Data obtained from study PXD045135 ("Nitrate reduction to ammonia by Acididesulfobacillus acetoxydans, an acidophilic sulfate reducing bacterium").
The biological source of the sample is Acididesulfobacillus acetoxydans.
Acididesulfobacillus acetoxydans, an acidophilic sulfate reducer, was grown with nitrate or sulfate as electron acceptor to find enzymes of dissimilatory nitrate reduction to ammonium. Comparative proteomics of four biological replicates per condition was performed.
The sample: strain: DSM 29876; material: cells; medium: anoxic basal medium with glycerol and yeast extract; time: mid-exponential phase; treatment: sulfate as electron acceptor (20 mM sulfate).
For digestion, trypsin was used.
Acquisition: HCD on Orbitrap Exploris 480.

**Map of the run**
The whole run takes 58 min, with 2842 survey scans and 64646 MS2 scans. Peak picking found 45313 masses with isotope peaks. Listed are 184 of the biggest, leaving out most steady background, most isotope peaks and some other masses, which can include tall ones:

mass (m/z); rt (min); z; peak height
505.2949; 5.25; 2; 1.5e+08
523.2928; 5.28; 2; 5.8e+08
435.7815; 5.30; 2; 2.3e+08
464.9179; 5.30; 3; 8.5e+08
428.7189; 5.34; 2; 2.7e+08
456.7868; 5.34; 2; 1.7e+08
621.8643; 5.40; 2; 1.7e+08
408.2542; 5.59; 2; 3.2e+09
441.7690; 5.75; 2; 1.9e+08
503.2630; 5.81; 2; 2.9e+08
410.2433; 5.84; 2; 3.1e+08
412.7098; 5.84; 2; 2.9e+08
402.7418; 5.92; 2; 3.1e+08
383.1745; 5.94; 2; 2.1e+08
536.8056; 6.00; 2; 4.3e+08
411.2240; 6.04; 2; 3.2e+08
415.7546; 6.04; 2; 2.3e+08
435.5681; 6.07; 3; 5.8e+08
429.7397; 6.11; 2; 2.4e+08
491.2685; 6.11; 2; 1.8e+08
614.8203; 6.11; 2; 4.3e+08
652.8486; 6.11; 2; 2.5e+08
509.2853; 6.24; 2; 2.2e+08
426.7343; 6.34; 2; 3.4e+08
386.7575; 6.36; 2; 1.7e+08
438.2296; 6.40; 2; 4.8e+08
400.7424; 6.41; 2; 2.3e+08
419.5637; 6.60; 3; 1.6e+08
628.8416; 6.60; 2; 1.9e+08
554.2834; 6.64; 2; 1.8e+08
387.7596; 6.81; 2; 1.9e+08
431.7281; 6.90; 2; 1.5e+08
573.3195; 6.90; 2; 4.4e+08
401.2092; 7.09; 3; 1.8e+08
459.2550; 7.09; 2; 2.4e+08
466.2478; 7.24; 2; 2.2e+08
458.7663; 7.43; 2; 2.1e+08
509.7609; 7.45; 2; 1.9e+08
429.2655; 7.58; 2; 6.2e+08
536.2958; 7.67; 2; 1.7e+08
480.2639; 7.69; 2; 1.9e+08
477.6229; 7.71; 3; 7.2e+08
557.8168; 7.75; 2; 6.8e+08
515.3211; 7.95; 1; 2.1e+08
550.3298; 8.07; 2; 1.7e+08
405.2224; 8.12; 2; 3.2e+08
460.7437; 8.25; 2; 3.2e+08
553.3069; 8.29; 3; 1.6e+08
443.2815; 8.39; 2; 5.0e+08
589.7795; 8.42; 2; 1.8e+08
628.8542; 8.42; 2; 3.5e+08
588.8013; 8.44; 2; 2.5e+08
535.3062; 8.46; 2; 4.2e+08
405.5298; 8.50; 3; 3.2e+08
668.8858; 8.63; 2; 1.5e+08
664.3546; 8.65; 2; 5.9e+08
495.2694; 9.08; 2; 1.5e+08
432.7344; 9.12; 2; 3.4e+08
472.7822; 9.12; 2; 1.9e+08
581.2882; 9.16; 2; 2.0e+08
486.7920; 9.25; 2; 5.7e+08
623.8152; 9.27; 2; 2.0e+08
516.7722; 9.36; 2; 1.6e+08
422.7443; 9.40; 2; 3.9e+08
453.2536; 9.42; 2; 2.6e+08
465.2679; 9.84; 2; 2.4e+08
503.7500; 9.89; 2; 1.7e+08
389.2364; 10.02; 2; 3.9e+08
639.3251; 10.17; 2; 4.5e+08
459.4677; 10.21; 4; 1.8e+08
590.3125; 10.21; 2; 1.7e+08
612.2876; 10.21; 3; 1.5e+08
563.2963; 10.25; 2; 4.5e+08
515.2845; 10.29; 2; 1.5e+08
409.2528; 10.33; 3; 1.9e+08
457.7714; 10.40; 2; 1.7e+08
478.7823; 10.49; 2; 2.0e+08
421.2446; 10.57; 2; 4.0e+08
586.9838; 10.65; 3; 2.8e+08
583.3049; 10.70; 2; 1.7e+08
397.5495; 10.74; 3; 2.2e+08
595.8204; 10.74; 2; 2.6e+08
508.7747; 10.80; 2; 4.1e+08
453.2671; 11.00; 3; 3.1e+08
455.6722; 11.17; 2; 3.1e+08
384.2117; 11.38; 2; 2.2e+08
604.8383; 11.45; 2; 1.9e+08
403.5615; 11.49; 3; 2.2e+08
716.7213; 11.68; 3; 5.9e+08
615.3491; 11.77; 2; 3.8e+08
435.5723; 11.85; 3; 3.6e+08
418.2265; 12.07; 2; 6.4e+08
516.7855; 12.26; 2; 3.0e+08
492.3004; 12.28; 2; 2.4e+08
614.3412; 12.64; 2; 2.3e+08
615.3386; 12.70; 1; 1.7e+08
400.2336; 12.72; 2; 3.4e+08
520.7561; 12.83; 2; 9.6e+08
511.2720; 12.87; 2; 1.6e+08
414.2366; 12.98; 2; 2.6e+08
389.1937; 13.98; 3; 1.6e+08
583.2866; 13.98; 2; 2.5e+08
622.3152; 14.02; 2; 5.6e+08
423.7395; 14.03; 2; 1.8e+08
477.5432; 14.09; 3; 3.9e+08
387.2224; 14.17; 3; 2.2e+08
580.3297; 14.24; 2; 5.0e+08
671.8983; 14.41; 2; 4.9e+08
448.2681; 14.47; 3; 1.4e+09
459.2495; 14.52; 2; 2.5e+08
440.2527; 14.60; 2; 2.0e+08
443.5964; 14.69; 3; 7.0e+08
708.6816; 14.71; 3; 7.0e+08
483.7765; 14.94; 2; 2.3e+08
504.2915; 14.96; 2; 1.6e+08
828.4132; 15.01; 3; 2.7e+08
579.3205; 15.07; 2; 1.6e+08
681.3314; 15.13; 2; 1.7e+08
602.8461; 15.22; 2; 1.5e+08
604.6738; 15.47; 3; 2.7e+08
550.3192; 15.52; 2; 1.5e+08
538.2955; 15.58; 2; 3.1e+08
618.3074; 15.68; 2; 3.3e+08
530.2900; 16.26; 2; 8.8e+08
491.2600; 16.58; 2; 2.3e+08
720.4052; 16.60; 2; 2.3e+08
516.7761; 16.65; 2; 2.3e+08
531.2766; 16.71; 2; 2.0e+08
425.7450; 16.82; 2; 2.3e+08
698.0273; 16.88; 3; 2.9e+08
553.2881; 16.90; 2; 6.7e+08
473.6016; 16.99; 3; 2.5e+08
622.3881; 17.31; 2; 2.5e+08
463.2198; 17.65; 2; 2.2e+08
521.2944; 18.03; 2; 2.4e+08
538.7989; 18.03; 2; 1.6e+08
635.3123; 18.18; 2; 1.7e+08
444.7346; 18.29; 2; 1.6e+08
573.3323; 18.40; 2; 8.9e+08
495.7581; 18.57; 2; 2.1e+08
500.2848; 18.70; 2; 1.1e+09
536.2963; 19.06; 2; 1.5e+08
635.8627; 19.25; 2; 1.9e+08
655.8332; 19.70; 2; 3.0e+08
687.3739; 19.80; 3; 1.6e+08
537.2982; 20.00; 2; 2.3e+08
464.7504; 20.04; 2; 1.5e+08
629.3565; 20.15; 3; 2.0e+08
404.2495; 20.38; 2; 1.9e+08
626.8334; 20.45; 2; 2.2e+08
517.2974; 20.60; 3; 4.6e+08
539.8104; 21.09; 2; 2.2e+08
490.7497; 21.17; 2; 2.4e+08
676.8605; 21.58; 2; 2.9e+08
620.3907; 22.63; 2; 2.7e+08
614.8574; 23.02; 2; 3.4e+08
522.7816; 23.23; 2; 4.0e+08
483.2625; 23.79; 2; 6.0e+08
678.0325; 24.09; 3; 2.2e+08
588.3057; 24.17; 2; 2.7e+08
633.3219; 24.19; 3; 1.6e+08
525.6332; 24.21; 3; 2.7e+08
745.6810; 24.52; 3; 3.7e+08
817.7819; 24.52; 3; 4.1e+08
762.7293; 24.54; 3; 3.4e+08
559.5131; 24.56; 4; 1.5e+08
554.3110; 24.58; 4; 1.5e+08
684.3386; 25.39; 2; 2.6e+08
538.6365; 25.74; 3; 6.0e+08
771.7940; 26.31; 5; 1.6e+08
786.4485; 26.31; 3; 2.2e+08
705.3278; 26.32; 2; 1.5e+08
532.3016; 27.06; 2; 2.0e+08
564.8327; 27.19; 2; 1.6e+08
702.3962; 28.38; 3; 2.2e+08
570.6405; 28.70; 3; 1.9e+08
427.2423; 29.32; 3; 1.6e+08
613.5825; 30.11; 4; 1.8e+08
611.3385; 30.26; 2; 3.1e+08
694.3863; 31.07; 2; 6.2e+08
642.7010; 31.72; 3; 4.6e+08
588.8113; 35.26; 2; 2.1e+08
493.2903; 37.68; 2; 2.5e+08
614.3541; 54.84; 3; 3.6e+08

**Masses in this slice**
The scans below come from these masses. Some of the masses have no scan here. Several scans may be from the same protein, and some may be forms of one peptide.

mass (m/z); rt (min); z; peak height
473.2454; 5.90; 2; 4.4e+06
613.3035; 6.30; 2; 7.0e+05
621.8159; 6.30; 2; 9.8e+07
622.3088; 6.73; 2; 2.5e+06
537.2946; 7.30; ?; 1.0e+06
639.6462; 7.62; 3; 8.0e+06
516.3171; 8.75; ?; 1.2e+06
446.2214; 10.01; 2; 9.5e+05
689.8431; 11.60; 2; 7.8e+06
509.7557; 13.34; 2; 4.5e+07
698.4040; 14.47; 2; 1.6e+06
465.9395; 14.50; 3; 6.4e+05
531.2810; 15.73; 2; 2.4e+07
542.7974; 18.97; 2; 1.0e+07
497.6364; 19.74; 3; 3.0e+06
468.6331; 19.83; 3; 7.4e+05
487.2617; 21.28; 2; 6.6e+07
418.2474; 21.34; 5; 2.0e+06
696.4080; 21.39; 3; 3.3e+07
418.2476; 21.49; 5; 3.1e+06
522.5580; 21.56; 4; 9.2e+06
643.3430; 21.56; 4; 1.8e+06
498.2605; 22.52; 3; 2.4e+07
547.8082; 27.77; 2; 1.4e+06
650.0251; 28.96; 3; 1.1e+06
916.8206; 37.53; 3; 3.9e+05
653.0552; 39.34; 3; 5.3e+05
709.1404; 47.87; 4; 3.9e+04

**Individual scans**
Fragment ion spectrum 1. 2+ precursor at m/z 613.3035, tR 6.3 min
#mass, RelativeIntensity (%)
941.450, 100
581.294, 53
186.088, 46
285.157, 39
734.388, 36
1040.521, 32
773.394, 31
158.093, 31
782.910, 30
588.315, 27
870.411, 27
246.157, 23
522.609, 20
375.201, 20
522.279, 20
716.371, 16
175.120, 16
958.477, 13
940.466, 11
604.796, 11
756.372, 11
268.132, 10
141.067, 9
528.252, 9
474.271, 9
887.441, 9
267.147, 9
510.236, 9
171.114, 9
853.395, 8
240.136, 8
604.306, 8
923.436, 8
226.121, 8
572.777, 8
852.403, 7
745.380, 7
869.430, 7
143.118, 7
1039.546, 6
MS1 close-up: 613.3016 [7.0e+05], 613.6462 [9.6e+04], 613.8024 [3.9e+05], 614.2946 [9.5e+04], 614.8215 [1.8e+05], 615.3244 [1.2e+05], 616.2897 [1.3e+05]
Ranking: {"NAVAN[-17.0265]GQNVEAR": "75%"}
From: 1,3-propanediol dehydrogenase (DEACI_0773, A0A8S0VVU0), if the peptide is right
Marked peaks:
| m/z | ion |
|---|---|
| 143.118 | int AV-CO |
| 158.093 | a2 |
| 171.114 | int AV |
| 175.120 | y1 |
| 186.088 | b2 |
| 246.157 | y2 |
| 267.147 | b3-H2O |
| 268.132 | b3-NH3 |
| 285.157 | b3 |
| 375.201 | y3 |
| 474.271 | y4 |
| 510.236 | b6 |
| 588.315 | y5 |
| 604.306 | precursor-H2O^2 |
| 604.796 | precursor-NH3^2 |
| 716.371 | y6 |
| 756.372 | y7-NH3 |
| 773.394 | y7 |
| 852.403 | y8-H2O |
| 853.395 | y8-NH3 |
| 870.411 | y8 |
| 923.436 | y9-H2O |
| 941.450 | y9 |
| 1040.521 | y10 |

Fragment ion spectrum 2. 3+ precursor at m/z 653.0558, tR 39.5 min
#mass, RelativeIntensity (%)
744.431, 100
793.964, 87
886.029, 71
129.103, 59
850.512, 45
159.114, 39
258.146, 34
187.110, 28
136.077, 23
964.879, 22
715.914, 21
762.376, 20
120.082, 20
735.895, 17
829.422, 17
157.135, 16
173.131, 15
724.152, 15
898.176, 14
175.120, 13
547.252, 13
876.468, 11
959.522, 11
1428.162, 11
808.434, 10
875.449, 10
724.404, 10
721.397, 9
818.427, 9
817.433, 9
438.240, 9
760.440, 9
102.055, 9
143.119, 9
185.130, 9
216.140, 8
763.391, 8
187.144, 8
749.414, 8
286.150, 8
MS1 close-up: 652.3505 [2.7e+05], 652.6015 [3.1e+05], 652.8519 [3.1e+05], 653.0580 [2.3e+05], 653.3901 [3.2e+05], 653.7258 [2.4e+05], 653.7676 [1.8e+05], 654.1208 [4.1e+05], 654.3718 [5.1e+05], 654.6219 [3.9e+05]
Ranking: {"SVALVGNAAQVFRDLLKR": "90%"}
From: Urocanate hydratase (DEACI_0868, A0A8S0XAP9)
Marked peaks:
| m/z | ion |
|---|---|
| 120.082 | imm(F) |
| 157.135 | int AL-CO |
| 159.114 | a2 |
| 175.120 | y1 |
| 185.130 | int AL |
| 187.110 | b2 |
| 258.146 | b3 |
| 715.914 | y12^2 |
| 744.431 | y13^2 |
| 793.964 | y14^2 |
| 850.512 | y15^2 |
| 886.029 | y16^2 |

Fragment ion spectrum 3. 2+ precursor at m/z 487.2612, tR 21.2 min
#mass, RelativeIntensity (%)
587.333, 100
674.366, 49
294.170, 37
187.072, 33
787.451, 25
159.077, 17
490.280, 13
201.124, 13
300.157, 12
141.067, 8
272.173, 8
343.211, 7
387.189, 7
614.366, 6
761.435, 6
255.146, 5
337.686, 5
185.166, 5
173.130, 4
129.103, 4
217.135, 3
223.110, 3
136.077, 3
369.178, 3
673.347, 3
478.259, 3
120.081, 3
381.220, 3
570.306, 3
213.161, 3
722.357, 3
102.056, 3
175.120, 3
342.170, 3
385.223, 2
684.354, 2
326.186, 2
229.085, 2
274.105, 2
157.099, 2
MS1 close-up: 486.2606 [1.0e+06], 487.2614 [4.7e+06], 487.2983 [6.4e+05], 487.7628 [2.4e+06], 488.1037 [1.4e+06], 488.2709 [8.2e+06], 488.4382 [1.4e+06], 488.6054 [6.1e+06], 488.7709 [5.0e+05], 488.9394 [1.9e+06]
Ranking: {"GELSPFAPR": "99%"}
From: Polyribonucleotide nucleotidyltransferase (pnp, A0A8S0WH99)
Marked peaks:
| m/z | ion |
|---|---|
| 102.056 | imm(E) |
| 120.081 | imm(F) |
| 159.077 | a2 |
| 173.130 | int LS-CO |
| 175.120 | y1 |
| 187.072 | b2 |
| 201.124 | int LS |
| 255.146 | y2-NH3 |
| 272.173 | y2 |
| 294.170 | y5^2 |
| 300.157 | b3 |
| 326.186 | y3-NH3 |
| 337.686 | y6^2 |
| 343.211 | y3 |
| 369.178 | b4-H2O |
| 385.223 | y7-H2O^2 |
| 387.189 | b4 |
| 478.259 | precursor-H2O^2 |
| 490.280 | y4 |
| 570.306 | y5-NH3 |
| 587.333 | y5 |
| 674.366 | y6 |
| 787.451 | y7 |

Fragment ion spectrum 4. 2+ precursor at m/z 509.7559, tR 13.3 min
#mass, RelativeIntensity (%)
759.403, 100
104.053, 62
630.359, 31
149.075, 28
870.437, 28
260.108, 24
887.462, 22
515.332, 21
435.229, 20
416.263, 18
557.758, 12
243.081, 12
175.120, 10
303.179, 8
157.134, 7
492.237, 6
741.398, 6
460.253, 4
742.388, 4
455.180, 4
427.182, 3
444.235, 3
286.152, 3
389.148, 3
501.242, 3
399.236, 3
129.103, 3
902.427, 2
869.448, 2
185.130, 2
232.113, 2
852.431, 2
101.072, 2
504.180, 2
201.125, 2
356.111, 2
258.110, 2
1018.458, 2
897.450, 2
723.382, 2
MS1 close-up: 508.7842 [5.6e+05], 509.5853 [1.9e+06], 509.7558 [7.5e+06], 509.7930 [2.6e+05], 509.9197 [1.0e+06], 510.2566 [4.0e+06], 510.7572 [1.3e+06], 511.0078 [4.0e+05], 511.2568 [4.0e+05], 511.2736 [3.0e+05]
Ranking: {"MQEDVLQR": "99%"}
From: Polyribonucleotide nucleotidyltransferase (pnp, A0A8S0WH99)
Marked peaks:
| m/z | ion |
|---|---|
| 101.072 | imm(Q) |
| 104.053 | imm(M) |
| 175.120 | y1 |
| 232.113 | a2 |
| 243.081 | b2-NH3 |
| 258.110 | int QE |
| 260.108 | b2 |
| 286.152 | y2-NH3 |
| 303.179 | y2 |
| 389.148 | b3 |
| 399.236 | y3-NH3 |
| 416.263 | y3 |
| 435.229 | y7-H2O^2 |
| 444.235 | y7^2 |
| 501.242 | precursor-NH3^2 |
| 504.180 | b4 |
| 515.332 | y4 |
| 630.359 | y5 |
| 741.398 | y6-H2O |
| 759.403 | y6 |
| 869.448 | y7-H2O |
| 870.437 | y7-NH3 |
| 887.462 | y7 |

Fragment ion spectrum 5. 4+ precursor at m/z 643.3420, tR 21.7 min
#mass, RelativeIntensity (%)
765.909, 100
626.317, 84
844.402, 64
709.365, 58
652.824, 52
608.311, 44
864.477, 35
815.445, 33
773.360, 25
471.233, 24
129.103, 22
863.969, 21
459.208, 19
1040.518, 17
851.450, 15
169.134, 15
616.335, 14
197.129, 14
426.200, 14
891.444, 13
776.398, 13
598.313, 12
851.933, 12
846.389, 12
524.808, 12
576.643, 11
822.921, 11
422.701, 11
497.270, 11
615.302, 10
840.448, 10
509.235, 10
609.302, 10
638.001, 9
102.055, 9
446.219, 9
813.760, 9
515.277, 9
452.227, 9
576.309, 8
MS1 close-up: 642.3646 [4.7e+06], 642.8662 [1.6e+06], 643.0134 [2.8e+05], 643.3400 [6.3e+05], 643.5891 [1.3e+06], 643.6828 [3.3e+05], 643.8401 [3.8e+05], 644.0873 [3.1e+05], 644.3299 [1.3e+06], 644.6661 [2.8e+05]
Ranking: {"MLERGGEAPVILGRAEPGEGVNYR": "90%"}
From: Phosphoribosylformylglycinamidine cyclo-ligase (purM, A0A8S0WXI0)
Marked peaks:
| m/z | ion |
|---|---|
| 102.055 | imm(E) |
| 169.134 | int PV-CO |
| 197.129 | int PV |
| 422.701 | b8^2 |
| 446.219 | y8^2 |
| 452.227 | y3 |
| 471.233 | b9^2 |
| 576.309 | y16^3 |
| 576.643 | y16^3 13C |
| 608.311 | y5 |
| 615.302 | y11-H2O^2 |
| 626.317 | b6-H2O |
| 652.824 | y12^2 |
| 709.365 | y13^2 |
| 765.909 | y14^2 |
| 773.360 | b7 |
| 813.760 | y23^3 |
| 815.445 | y15^2 |
| 840.448 | b16^2 |
| 844.402 | b8 |
| 863.969 | y16^2 |
| 864.477 | y16^2 13C |
| 891.444 | y8 |
| 1040.518 | b10 |

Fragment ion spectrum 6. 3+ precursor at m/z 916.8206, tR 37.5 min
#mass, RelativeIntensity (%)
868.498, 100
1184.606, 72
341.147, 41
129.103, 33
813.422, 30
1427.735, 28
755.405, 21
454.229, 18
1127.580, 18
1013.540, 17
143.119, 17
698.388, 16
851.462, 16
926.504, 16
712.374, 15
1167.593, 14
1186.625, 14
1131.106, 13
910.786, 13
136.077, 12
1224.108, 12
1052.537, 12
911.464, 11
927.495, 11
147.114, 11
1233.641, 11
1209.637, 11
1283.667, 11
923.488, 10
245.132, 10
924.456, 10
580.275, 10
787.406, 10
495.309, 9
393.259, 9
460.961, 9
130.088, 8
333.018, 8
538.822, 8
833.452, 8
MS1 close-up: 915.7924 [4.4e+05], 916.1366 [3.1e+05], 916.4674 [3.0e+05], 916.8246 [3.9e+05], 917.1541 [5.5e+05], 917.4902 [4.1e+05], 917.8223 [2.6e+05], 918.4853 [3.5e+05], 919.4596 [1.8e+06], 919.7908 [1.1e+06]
Ranking: {"GINDNKLIPDQLGSVGNSITSMTFVK": "90%"}
From: Molybdopterin oxidoreductase Fe4S4 domain protein (DEACI_0349, A0A8S0WQ91)
Marked peaks:
| m/z | ion |
|---|---|
| 129.103 | y1-H2O |
| 130.088 | y1-NH3 |
| 143.119 | a2 |
| 147.114 | y1 |
| 341.147 | int PDQ |
| 393.259 | y3 |
| 454.229 | int IPDQ |
| 712.374 | y6 |
| 755.405 | b7 |
| 813.422 | y7 |
| 851.462 | b8-NH3 |
| 868.498 | b8 |
| 926.504 | y8 |
| 1013.540 | y9 |
| 1127.580 | y10 |
| 1167.593 | y11-NH3 |
| 1184.606 | y11 |
| 1283.667 | y12 |
| 1427.735 | y14 |

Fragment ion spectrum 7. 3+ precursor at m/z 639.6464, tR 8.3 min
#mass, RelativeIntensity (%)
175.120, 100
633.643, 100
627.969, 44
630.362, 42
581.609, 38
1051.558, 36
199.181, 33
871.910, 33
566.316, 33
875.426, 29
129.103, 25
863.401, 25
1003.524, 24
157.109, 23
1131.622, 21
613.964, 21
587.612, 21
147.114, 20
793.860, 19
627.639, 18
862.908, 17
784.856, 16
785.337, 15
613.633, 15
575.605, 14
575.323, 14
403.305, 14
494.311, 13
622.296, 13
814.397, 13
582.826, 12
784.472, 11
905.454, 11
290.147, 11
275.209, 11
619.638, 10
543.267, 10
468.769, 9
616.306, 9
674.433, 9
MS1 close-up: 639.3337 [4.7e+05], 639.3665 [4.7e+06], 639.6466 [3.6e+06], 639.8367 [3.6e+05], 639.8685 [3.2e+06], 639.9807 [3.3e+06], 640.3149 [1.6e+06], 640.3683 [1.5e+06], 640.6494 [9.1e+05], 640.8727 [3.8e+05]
Ranking: unknown
Several fragments fit a peptide of similar m/z: IIDFDRDKKK, 2+, precursor 639.37. Ions: y1 147.114, y2 275.209, y3 403.305, y5 674.433, b7 875.426, b8 1003.524, y8 1051.558, b9 1131.622

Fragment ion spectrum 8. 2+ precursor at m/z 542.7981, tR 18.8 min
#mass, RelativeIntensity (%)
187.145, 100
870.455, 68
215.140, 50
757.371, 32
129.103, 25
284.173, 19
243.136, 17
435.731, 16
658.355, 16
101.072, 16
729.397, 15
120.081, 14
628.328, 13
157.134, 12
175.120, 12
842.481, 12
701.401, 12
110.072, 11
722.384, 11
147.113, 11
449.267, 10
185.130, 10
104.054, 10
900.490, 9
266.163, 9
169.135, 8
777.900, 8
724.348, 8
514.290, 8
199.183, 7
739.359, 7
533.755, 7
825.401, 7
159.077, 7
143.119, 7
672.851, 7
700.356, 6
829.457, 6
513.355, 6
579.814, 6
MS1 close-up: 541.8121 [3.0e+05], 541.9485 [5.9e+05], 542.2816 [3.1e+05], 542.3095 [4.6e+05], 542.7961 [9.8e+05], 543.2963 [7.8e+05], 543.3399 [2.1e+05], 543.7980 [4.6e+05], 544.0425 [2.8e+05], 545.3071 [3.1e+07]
Ranking: {"TLLENMVHK": "99%"}
From: Polyribonucleotide nucleotidyltransferase (pnp, A0A8S0WH99)
Marked peaks:
| m/z | ion |
|---|---|
| 104.054 | imm(M) |
| 110.072 | imm(H) |
| 129.103 | y1-H2O |
| 147.113 | y1 |
| 187.145 | a2 |
| 215.140 | b2 |
| 243.136 | int LE |
| 266.163 | y2-H2O |
| 284.173 | y2 |
| 435.731 | y7^2 |
| 628.328 | y5 |
| 739.359 | y6-H2O |
| 757.371 | y6 |
| 870.455 | y7 |

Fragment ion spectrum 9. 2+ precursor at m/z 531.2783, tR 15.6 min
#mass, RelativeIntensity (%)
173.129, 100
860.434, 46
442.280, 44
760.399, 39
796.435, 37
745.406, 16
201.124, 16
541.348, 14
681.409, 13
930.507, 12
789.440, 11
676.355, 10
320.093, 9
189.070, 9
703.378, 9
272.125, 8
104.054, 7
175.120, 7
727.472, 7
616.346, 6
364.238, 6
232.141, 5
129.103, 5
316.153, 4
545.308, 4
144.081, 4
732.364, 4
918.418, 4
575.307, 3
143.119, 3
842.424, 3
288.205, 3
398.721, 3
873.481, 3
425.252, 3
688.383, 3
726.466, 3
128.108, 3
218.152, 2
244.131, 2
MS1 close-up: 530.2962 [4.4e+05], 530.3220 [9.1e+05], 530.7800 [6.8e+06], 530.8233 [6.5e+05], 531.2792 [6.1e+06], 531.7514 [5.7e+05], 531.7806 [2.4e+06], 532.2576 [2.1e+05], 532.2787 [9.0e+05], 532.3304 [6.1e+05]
Ranking: {"MGIGSAQEIR": "99%"}
From: 1,3-propanediol dehydrogenase (DEACI_0773, A0A8S0VVU0)
Marked peaks:
| m/z | ion |
|---|---|
| 104.054 | imm(M) |
| 175.120 | y1 |
| 189.070 | b2 |
| 288.205 | y2 |
| 545.308 | y4 |
| 616.346 | y5 |
| 703.378 | y6 |
| 760.399 | y7 |
| 873.481 | y8 |
| 930.507 | y9 |
Likely also present: SIDGM[+15.9949]VPIGR, 2+, precursor 530.78. Ions: b2 201.124, y2 232.141, b3 316.153, y4 442.280, y5 541.348, y6 688.383, y7 745.406, y8 860.434

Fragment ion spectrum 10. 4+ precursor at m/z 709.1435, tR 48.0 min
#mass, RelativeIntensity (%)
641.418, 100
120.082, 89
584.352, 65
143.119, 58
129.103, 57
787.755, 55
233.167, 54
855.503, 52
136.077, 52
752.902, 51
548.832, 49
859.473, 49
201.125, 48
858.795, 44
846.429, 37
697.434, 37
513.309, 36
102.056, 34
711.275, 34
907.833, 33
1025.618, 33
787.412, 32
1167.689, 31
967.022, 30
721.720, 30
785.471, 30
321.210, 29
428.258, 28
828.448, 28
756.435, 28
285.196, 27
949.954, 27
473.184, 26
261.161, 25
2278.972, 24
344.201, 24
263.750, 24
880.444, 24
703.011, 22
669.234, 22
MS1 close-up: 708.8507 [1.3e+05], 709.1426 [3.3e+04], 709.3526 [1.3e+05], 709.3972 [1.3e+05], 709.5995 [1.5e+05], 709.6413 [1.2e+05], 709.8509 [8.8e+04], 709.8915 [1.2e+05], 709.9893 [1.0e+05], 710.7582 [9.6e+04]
Ranking: no confident match

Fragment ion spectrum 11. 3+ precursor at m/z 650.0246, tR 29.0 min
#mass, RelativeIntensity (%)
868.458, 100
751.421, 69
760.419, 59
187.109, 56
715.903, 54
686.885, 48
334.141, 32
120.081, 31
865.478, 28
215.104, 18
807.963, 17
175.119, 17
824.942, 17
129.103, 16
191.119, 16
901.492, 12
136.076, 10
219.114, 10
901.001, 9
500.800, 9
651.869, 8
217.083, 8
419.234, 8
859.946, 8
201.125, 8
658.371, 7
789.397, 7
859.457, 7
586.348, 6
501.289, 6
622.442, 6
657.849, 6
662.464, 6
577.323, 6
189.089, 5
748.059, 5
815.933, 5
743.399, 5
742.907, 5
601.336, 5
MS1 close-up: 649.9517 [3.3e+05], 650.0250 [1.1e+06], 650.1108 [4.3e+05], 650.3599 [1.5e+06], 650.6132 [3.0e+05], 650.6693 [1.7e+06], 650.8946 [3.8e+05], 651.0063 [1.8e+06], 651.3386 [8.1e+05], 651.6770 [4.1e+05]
Ranking: {"FADIAGAMGKNIERLSVR": "90%"}
From: 1,3-propanediol dehydrogenase (DEACI_0773, A0A8S0VVU0)
Marked peaks:
| m/z | ion |
|---|---|
| 120.081 | imm(F) |
| 175.119 | y1 |
| 187.109 | int SV |
| 191.119 | a2 |
| 201.125 | int LS |
| 219.114 | b2 |
| 334.141 | b3 |
| 577.323 | y16^3 |
| 586.348 | y10^2 |
| 651.869 | y11^2 |
| 715.903 | y13^2 |
| 742.907 | y14-NH3^2 |
| 751.421 | y14^2 |
| 807.963 | y15^2 |
| 865.478 | y16^2 |
| 901.001 | y17^2 |

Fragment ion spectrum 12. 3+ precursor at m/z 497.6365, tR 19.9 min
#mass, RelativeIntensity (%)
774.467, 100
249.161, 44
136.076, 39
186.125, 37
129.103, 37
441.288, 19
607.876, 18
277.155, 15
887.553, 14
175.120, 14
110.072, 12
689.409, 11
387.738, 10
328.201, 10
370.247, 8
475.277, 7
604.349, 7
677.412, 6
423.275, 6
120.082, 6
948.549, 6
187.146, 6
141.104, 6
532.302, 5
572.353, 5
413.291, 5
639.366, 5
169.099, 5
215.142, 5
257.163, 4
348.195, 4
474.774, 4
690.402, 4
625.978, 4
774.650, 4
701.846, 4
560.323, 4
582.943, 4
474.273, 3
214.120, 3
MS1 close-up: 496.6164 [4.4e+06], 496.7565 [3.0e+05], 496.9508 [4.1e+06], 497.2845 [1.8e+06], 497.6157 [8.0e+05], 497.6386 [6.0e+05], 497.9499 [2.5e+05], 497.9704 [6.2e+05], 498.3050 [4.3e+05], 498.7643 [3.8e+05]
Ranking: {"LYAAGKIPGGFIKR": "99%"}
From: Polyribonucleotide nucleotidyltransferase (pnp, A0A8S0WH99)
Marked peaks:
| m/z | ion |
|---|---|
| 120.082 | imm(F) |
| 136.076 | imm(Y) |
| 175.120 | y1 |
| 186.125 | int GK |
| 249.161 | a2 |
| 257.163 | int AGK |
| 277.155 | b2 |
| 328.201 | int AAGK |
| 348.195 | b3 |
| 370.247 | int AGKI |
| 387.738 | y7^2 |
| 572.353 | y11^2 |
| 604.349 | b6 |
| 607.876 | y12^2 |
| 677.412 | y6 |
| 689.409 | y13^2 |
| 774.467 | y7 |
| 887.553 | y8 |

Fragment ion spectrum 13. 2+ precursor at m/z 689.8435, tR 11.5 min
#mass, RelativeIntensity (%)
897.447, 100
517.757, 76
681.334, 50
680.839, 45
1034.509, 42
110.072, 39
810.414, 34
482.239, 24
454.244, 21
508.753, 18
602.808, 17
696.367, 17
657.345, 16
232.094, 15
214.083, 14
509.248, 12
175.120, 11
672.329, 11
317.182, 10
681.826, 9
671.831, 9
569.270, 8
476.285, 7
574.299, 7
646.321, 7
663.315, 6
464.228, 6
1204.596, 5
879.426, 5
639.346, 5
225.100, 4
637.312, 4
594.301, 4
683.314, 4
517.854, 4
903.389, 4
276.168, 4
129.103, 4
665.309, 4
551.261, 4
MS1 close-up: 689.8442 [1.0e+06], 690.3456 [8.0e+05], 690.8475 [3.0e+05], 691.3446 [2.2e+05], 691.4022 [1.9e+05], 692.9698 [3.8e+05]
Ranking: {"SSGLHSNGYSLTR": "99%"}
From: Phosphoribosylformylglycinamidine cyclo-ligase (purM, A0A8S0WXI0)
Marked peaks:
| m/z | ion |
|---|---|
| 110.072 | imm(H) |
| 175.120 | y1 |
| 214.083 | b3-H2O |
| 225.100 | int HS |
| 232.094 | b3 |
| 276.168 | y2 |
| 454.244 | a5 |
| 464.228 | b5-H2O |
| 476.285 | y4 |
| 482.239 | b5 |
| 508.753 | y9-H2O^2 |
| 509.248 | y9-NH3^2 |
| 517.757 | y9^2 |
| 551.261 | b6-H2O |
| 569.270 | b6 |
| 574.299 | y10^2 |
| 594.301 | y11-NH3^2 |
| 602.808 | y11^2 |
| 639.346 | y5 |
| 646.321 | y12^2 |
| 665.309 | b7-H2O |
| 680.839 | precursor-H2O^2 |
| 681.334 | precursor-NH3^2 |
| 683.314 | b7 |
| 696.367 | y6 |
| 810.414 | y7 |
| 897.447 | y8 |
| 1034.509 | y9 |

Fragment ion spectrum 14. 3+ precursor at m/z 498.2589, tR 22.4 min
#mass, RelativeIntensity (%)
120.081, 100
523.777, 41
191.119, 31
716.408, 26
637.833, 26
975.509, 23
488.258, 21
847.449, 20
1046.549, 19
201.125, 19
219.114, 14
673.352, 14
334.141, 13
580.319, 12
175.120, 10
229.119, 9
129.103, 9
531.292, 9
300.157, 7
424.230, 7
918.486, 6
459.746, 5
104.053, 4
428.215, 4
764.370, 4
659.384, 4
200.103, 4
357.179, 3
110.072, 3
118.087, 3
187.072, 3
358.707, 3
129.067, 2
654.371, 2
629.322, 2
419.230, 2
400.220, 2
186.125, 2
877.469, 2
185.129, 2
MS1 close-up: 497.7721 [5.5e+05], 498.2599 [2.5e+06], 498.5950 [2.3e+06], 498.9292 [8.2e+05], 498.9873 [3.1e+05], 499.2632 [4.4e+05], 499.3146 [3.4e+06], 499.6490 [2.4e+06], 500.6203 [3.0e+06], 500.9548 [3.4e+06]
Against scan 11, this peptide measures about 455.30 Da lighter. The peaks in common include that scan's b2, b3 and y1. Moved by the same mass, divided by the ion's charge: scan 11's y10^2 to 358.707 (y6^2 here), y11^2 to 424.230 (y7^2 here), y13^2 to 488.258 (y9^2 here), y14^2 to 523.777 (y10^2 here), y15^2 to 580.319 (y11^2 here).
Ranking: {"FADIAGAMGKNIER": "99%"}
From: 1,3-propanediol dehydrogenase (DEACI_0773, A0A8S0VVU0)
Marked peaks:
| m/z | ion |
|---|---|
| 104.053 | imm(M) |
| 120.081 | imm(F) |
| 129.067 | int AG |
| 175.120 | y1 |
| 185.129 | int IA |
| 186.125 | int GK |
| 187.072 | int AD |
| 191.119 | a2 |
| 200.103 | int AGA |
| 201.125 | int DI-CO |
| 219.114 | b2 |
| 229.119 | int DI |
| 300.157 | int ADI |
| 334.141 | b3 |
| 357.179 | int NIE |
| 358.707 | y6^2 |
| 400.220 | y3-NH3 |
| 424.230 | y7^2 |
| 459.746 | y8^2 |
| 488.258 | y9^2 |
| 523.777 | y10^2 |
| 531.292 | y4 |
| 580.319 | y11^2 |
| 629.322 | y12-NH3^2 |
| 637.833 | y12^2 |
| 659.384 | y5 |
| 673.352 | y13^2 |
| 716.408 | y6 |
| 847.449 | y7 |
| 918.486 | y8 |
| 975.509 | y9 |
| 1046.549 | y10 |

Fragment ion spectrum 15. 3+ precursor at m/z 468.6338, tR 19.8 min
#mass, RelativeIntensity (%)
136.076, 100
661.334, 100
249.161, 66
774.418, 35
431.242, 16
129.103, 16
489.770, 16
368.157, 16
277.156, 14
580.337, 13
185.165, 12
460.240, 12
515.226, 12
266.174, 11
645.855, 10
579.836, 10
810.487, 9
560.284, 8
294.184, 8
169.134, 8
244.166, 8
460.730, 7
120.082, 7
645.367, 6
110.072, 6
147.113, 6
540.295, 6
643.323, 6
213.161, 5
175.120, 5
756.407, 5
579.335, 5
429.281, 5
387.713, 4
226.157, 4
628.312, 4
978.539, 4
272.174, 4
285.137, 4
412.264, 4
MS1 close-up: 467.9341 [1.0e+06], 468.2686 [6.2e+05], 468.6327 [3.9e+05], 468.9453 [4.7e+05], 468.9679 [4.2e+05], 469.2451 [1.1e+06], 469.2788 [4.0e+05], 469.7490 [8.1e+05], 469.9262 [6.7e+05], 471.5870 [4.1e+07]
Ranking: {"LGPVKVPPFPKPK": "90%"}
From: Molybdopterin oxidoreductase Fe4S4 domain protein (DEACI_0349, A0A8S0WQ91)
Marked peaks:
| m/z | ion |
|---|---|
| 120.082 | imm(F) |
| 129.103 | y1-H2O |
| 147.113 | y1 |
| 244.166 | y2 |
| 810.487 | y7 |

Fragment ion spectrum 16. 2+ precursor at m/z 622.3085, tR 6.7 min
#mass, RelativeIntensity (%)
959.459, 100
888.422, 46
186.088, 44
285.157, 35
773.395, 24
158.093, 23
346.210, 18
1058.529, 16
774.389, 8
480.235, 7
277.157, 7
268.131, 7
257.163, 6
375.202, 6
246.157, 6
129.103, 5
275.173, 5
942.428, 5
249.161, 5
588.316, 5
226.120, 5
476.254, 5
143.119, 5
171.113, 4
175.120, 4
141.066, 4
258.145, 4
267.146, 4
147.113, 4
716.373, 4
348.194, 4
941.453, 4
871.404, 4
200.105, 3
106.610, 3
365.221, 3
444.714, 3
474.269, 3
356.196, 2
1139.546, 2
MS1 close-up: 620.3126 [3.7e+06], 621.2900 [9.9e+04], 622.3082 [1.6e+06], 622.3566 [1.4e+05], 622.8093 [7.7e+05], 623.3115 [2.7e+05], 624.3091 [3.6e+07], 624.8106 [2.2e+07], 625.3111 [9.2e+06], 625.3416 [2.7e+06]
Ranking: {"NAVAN[+0.9840]GQNVEAR": "99%"}
From: 1,3-propanediol dehydrogenase (DEACI_0773, A0A8S0VVU0)
Marked peaks:
| m/z | ion |
|---|---|
| 143.119 | int AV-CO |
| 158.093 | a2 |
| 171.113 | int AV |
| 175.120 | y1 |
| 186.088 | b2 |
| 246.157 | y2 |
| 257.163 | a3 |
| 267.146 | b3-H2O |
| 268.131 | b3-NH3 |
| 285.157 | b3 |
| 356.196 | b4 |
| 375.202 | y3 |
| 444.714 | y8^2 |
| 474.269 | y4 |
| 480.235 | y9^2 |
| 588.316 | y5 |
| 716.373 | y6 |
| 773.395 | y7 |
| 871.404 | y8-NH3 |
| 888.422 | y8 |
| 941.453 | y9-H2O |
| 942.428 | y9-NH3 |
| 959.459 | y9 |
| 1058.529 | y10 |

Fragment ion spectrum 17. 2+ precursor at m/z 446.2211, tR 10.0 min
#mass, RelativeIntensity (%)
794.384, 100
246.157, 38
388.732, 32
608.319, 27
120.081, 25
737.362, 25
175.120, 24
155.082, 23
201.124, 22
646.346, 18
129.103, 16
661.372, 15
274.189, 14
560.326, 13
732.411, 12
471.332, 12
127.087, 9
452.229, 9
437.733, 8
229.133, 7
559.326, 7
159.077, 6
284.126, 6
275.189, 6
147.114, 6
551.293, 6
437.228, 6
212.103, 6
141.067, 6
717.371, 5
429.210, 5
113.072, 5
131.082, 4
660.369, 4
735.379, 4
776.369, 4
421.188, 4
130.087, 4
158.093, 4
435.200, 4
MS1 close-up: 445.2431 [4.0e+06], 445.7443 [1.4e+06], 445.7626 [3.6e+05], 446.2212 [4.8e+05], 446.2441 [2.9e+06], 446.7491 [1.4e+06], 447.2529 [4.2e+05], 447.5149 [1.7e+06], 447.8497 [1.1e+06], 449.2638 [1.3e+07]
Ranking: {"PGEGVNYR": "99%"}
From: Phosphoribosylformylglycinamidine cyclo-ligase (purM, A0A8S0WXI0)
Marked peaks:
| m/z | ion |
|---|---|
| 127.087 | a2 |
| 155.082 | b2 |
| 158.093 | y1-NH3 |
| 175.120 | y1 |
| 284.126 | b3 |
| 435.200 | y3-NH3 |
| 452.229 | y3 |
| 551.293 | y4 |
| 608.319 | y5 |
| 737.362 | y6 |
| 776.369 | y7-H2O |
| 794.384 | y7 |

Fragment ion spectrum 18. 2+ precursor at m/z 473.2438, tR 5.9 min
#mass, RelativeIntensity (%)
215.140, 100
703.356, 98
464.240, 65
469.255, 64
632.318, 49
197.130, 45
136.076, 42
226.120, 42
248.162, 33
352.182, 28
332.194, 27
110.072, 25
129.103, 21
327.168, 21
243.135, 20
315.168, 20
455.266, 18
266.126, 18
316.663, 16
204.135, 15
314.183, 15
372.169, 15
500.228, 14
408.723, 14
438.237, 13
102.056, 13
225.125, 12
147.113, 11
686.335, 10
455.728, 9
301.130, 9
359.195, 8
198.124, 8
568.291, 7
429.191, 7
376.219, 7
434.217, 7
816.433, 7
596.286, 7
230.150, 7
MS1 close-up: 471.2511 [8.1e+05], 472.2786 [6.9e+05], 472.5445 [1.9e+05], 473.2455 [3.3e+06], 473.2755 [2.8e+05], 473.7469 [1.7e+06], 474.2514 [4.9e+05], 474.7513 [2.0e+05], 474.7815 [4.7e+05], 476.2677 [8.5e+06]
Ranking: {"ELAYHQGK": "99%"}
From: Peptide chain release factor 2 (prfB, A0A8S0Y1N3)
Marked peaks:
| m/z | ion |
|---|---|
| 102.056 | a1 |
| 110.072 | imm(H) |
| 129.103 | y1-H2O |
| 136.076 | imm(Y) |
| 147.113 | y1 |
| 204.135 | y2 |
| 215.140 | a2 |
| 225.125 | b2-H2O |
| 243.135 | b2 |
| 266.126 | int HQ |
| 301.130 | int YH |
| 314.183 | y3-H2O |
| 315.168 | y3-NH3 |
| 316.663 | y5^2 |
| 332.194 | y3 |
| 352.182 | y6^2 |
| 372.169 | int AYH |
| 408.723 | y7^2 |
| 429.191 | int YHQ |
| 464.240 | precursor-H2O^2 |
| 469.255 | y4 |
| 500.228 | int AYHQ |
| 596.286 | b5-H2O |
| 632.318 | y5 |
| 686.335 | y6-NH3 |
| 703.356 | y6 |
| 816.433 | y7 |

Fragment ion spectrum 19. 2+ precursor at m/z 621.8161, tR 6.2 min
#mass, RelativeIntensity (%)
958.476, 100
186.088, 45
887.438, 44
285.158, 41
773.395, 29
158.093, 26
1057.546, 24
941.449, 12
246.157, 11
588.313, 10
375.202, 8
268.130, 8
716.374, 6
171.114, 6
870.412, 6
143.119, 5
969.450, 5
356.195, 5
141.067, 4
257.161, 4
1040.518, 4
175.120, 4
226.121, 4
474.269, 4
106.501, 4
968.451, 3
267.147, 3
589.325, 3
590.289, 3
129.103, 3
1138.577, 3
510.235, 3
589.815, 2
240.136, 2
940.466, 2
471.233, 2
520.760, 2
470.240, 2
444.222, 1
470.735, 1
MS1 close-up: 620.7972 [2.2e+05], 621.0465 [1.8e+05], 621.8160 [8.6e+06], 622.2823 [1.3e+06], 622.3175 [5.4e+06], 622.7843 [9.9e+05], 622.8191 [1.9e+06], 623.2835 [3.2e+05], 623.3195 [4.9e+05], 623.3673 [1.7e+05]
Compared with scan 16, the neutral mass is about 0.98 Da lighter. The peaks in common include scan 16's b4, y1, y2, y3, y4, y5, y6 and y7. Moved by the same mass, divided by the ion's charge: that scan's y8 to 887.438, y8^2 to 444.222, y9 to 958.476, y10 to 1057.546.
Ranking: {"NAVANGQNVEAR": "99%"}
From: 1,3-propanediol dehydrogenase (DEACI_0773, A0A8S0VVU0)
Marked peaks:
| m/z | ion |
|---|---|
| 143.119 | int AV-CO |
| 158.093 | a2 |
| 171.114 | int AV |
| 175.120 | y1 |
| 186.088 | b2 |
| 246.157 | y2 |
| 257.161 | a3 |
| 267.147 | b3-H2O |
| 268.130 | b3-NH3 |
| 285.158 | b3 |
| 356.195 | b4 |
| 375.202 | y3 |
| 444.222 | y8^2 |
| 470.240 | b5 |
| 470.735 | y9-H2O^2 |
| 471.233 | y9-NH3^2 |
| 474.269 | y4 |
| 510.235 | b6-NH3 |
| 520.760 | y10-NH3^2 |
| 588.313 | y5 |
| 716.374 | y6 |
| 773.395 | y7 |
| 870.412 | y8-NH3 |
| 887.438 | y8 |
| 940.466 | y9-H2O |
| 941.449 | y9-NH3 |
| 958.476 | y9 |
| 1040.518 | y10-NH3 |
| 1057.546 | y10 |

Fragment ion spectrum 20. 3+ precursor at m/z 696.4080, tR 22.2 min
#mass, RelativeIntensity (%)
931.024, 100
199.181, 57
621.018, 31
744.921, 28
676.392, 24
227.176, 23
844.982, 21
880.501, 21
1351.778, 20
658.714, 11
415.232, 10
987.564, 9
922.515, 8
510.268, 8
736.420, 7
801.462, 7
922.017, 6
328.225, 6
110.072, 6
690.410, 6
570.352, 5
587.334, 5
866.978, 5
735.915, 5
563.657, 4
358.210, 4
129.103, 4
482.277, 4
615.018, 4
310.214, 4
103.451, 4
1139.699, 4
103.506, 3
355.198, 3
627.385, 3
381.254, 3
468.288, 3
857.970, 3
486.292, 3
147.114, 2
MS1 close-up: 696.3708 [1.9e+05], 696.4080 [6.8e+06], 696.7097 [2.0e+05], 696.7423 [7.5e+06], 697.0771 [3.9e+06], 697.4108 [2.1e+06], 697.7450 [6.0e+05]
Ranking: {"IITASIHPDKIRDVIGPGGK": "99%"}
From: Polyribonucleotide nucleotidyltransferase (pnp, A0A8S0WH99)
Marked peaks:
| m/z | ion |
|---|---|
| 110.072 | imm(H) |
| 129.103 | y1-H2O |
| 147.114 | y1 |
| 199.181 | a2 |
| 227.176 | b2 |
| 310.214 | b3-H2O |
| 328.225 | b3 |
| 358.210 | y4 |
| 381.254 | b4-H2O |
| 415.232 | y5 |
| 468.288 | b5-H2O |
| 486.292 | b5 |
| 570.352 | y11^2 |
| 587.334 | y17^3 |
| 621.018 | y18^3 |
| 627.385 | y7 |
| 658.714 | y19^3 |
| 676.392 | y13^2 |
| 690.410 | precursor-H2O^3 |
| 735.915 | y14-H2O^2 |
| 736.420 | y14-H2O^2 13C |
| 744.921 | y14^2 |
| 801.462 | y15^2 |
| 844.982 | y16^2 |
| 880.501 | y17^2 |
| 922.017 | y18-H2O^2 |
| 922.515 | y18-NH3^2 |
| 931.024 | y18^2 |
| 987.564 | y19^2 |
| 1139.699 | y11 |
| 1351.778 | y13 |

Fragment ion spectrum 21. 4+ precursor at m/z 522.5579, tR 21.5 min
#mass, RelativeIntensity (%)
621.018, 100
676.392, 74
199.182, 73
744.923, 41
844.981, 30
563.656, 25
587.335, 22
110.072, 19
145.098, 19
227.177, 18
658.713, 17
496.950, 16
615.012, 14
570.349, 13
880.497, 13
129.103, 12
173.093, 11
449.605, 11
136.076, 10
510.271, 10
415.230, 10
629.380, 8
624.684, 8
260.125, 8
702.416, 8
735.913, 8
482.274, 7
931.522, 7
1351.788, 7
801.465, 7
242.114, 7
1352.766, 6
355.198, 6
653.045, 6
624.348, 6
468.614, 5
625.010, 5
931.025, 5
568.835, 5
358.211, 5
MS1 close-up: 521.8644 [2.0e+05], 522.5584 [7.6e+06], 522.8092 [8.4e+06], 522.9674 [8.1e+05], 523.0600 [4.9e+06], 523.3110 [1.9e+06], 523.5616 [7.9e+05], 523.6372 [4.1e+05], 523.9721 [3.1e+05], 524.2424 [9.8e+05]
Same neutral mass as scan 20, at another charge. Shared peaks include that scan's y14^2, y15^2, y16^2, y17^2, y17^3, y18^2, y18^3 and y19^3.
Ranking: {"IITASIHPDKIRDVIGPGGK": "99%"}
From: Polyribonucleotide nucleotidyltransferase (pnp, A0A8S0WH99)
Marked peaks:
| m/z | ion |
|---|---|
| 110.072 | imm(H) |
| 129.103 | y1-H2O |
| 145.098 | int TA-CO |
| 173.093 | int TA |
| 199.182 | a2 |
| 227.177 | b2 |
| 242.114 | int TAS-H2O |
| 260.125 | int TAS |
| 358.211 | y4 |
| 415.230 | y5 |
| 496.950 | y14^3 |
| 563.656 | y16^3 |
| 570.349 | y11^2 |
| 587.335 | y17^3 |
| 621.018 | y18^3 |
| 658.713 | y19^3 |
| 676.392 | y13^2 |
| 735.913 | y14-H2O^2 |
| 744.923 | y14^2 |
| 801.465 | y15^2 |
| 844.981 | y16^2 |
| 880.497 | y17^2 |
| 931.025 | y18^2 |
| 931.522 | y18^2 13C |
| 1351.788 | y13 |

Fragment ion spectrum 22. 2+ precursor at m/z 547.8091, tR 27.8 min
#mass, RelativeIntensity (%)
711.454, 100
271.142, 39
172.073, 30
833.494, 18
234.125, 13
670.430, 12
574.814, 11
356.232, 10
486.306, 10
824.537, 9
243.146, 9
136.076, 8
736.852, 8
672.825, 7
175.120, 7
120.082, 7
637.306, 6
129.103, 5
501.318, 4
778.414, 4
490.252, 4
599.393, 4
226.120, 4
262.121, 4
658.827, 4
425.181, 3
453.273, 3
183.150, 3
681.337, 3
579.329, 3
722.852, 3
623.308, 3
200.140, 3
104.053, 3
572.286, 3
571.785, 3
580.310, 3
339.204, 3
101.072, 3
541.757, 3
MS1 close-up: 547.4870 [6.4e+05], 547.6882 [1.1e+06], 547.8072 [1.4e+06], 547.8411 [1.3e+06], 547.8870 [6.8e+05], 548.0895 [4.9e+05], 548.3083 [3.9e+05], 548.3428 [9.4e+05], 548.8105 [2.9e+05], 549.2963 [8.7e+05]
Ranking: {"NFYALPITR": "99%"}
From: 2-oxoacid:ferredoxin oxidoreductase, gamma subunit (DEACI_2107, A0A8S0X589)
Marked peaks:
| m/z | ion |
|---|---|
| 120.082 | imm(F) |
| 136.076 | imm(Y) |
| 175.120 | y1 |
| 234.125 | a2 |
| 262.121 | b2 |
| 425.181 | b3 |
| 486.306 | y4 |
| 599.393 | y5 |
| 670.430 | y6 |
| 833.494 | y7 |
Likely also present: GNVIPIVNLR, 2+, precursor 547.84. Ions: b2 172.073, b3 271.142, y4 501.318, y6 711.454, y7 824.537

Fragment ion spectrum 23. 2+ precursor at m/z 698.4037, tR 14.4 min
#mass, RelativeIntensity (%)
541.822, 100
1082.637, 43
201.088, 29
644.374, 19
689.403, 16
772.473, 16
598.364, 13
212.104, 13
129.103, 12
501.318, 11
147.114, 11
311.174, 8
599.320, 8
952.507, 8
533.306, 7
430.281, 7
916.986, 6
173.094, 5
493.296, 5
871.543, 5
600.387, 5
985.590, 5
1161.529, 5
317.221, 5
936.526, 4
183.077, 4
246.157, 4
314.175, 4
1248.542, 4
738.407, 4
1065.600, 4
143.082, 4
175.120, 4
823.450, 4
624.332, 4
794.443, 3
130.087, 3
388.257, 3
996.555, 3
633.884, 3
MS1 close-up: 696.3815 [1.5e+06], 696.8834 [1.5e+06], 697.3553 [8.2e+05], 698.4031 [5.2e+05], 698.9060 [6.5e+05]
Ranking: {"EALPNVKGAQAGLK": "99%"}
From: Polyribonucleotide nucleotidyltransferase (pnp, A0A8S0WH99)
Marked peaks:
| m/z | ion |
|---|---|
| 129.103 | y1-H2O |
| 130.087 | y1-NH3 |
| 147.114 | y1 |
| 173.094 | a2 |
| 183.077 | b2-H2O |
| 201.088 | b2 |
| 212.104 | int PN |
| 311.174 | int PNV |
| 314.175 | b3 |
| 317.221 | y3 |
| 388.257 | y4 |
| 493.296 | y10^2 |
| 533.306 | y11-NH3^2 |
| 541.822 | y11^2 |
| 598.364 | y12^2 |
| 633.884 | y13^2 |
| 644.374 | y7 |
| 689.403 | precursor-H2O^2 |
| 772.473 | y8 |
| 871.543 | y9 |
| 985.590 | y10 |
| 1082.637 | y11 |

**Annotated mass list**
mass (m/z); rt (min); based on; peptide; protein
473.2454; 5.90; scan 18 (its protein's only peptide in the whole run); ELAYHQGK; prfB (rests on one peptide)
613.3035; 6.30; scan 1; NAVAN[-17.0265]GQNVEAR (uncertain); 1,3-propanediol dehydrogenase (A0A8S0VVU0), if the peptide is right
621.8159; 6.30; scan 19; NAVANGQNVEAR; 1,3-propanediol dehydrogenase (A0A8S0VVU0)
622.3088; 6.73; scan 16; NAVAN[+0.9840]GQNVEAR; 1,3-propanediol dehydrogenase (A0A8S0VVU0)
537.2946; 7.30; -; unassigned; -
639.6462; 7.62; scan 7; unassigned; -
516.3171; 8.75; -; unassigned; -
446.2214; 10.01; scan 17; PGEGVNYR; purM
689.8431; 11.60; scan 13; SSGLHSNGYSLTR; purM
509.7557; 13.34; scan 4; MQEDVLQR; pnp
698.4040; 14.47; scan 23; EALPNVKGAQAGLK; pnp
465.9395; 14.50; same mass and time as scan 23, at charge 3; EALPNVKGAQAGLK; pnp
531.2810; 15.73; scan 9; MGIGSAQEIR; 1,3-propanediol dehydrogenase (A0A8S0VVU0)
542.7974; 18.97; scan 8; TLLENMVHK; pnp
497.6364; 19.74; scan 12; LYAAGKIPGGFIKR; pnp
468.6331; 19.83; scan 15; LGPVKVPPFPKPK; Molybdopterin oxidoreductase Fe4S4 domain protein (A0A8S0WQ91)
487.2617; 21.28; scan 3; GELSPFAPR; pnp
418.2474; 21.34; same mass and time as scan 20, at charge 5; IITASIHPDKIRDVIGPGGK; pnp
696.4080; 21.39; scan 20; IITASIHPDKIRDVIGPGGK; pnp
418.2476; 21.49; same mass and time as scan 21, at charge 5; IITASIHPDKIRDVIGPGGK; pnp
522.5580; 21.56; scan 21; IITASIHPDKIRDVIGPGGK; pnp
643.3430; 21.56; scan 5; MLERGGEAPVILGRAEPGEGVNYR; purM
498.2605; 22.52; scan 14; FADIAGAMGKNIER; 1,3-propanediol dehydrogenase (A0A8S0VVU0)
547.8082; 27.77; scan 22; NFYALPITR; 2-oxoacid:ferredoxin oxidoreductase, gamma subunit (A0A8S0X589)
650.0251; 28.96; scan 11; FADIAGAMGKNIERLSVR; 1,3-propanediol dehydrogenase (A0A8S0VVU0)
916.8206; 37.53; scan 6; GINDNKLIPDQLGSVGNSITSMTFVK; Molybdopterin oxidoreductase Fe4S4 domain protein (A0A8S0WQ91)
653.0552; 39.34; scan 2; SVALVGNAAQVFRDLLKR; Urocanate hydratase (A0A8S0XAP9)
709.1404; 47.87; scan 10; unassigned; -

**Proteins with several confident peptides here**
- Scans 3, 4, 8, 12, 20, 21 and 23: 6 peptides of Polyribonucleotide nucleotidyltransferase (pnp, A0A8S0WH99). These scans cover residues 1-8, 68-81, 300-308, 551-579 and 702-715 of its 718 residues.
- Scans 5, 13 and 17: 3 peptides of Phosphoribosylformylglycinamidine cyclo-ligase (purM, A0A8S0WXI0). These scans cover residues 183-195 and 315-338 of its 338 residues.
- Scans 6 and 15: 2 peptides of Molybdopterin oxidoreductase Fe4S4 domain protein (DEACI_0349, A0A8S0WQ91). These scans cover residues 385-397 and 719-744 of its 748 residues.
- Scans 9, 11, 14, 16 and 19: 4 peptides of 1,3-propanediol dehydrogenase (DEACI_0773, A0A8S0VVU0). These scans cover residues 18-27, 233-244 and 304-321 of its 387 residues. Scan 1 may belong here too.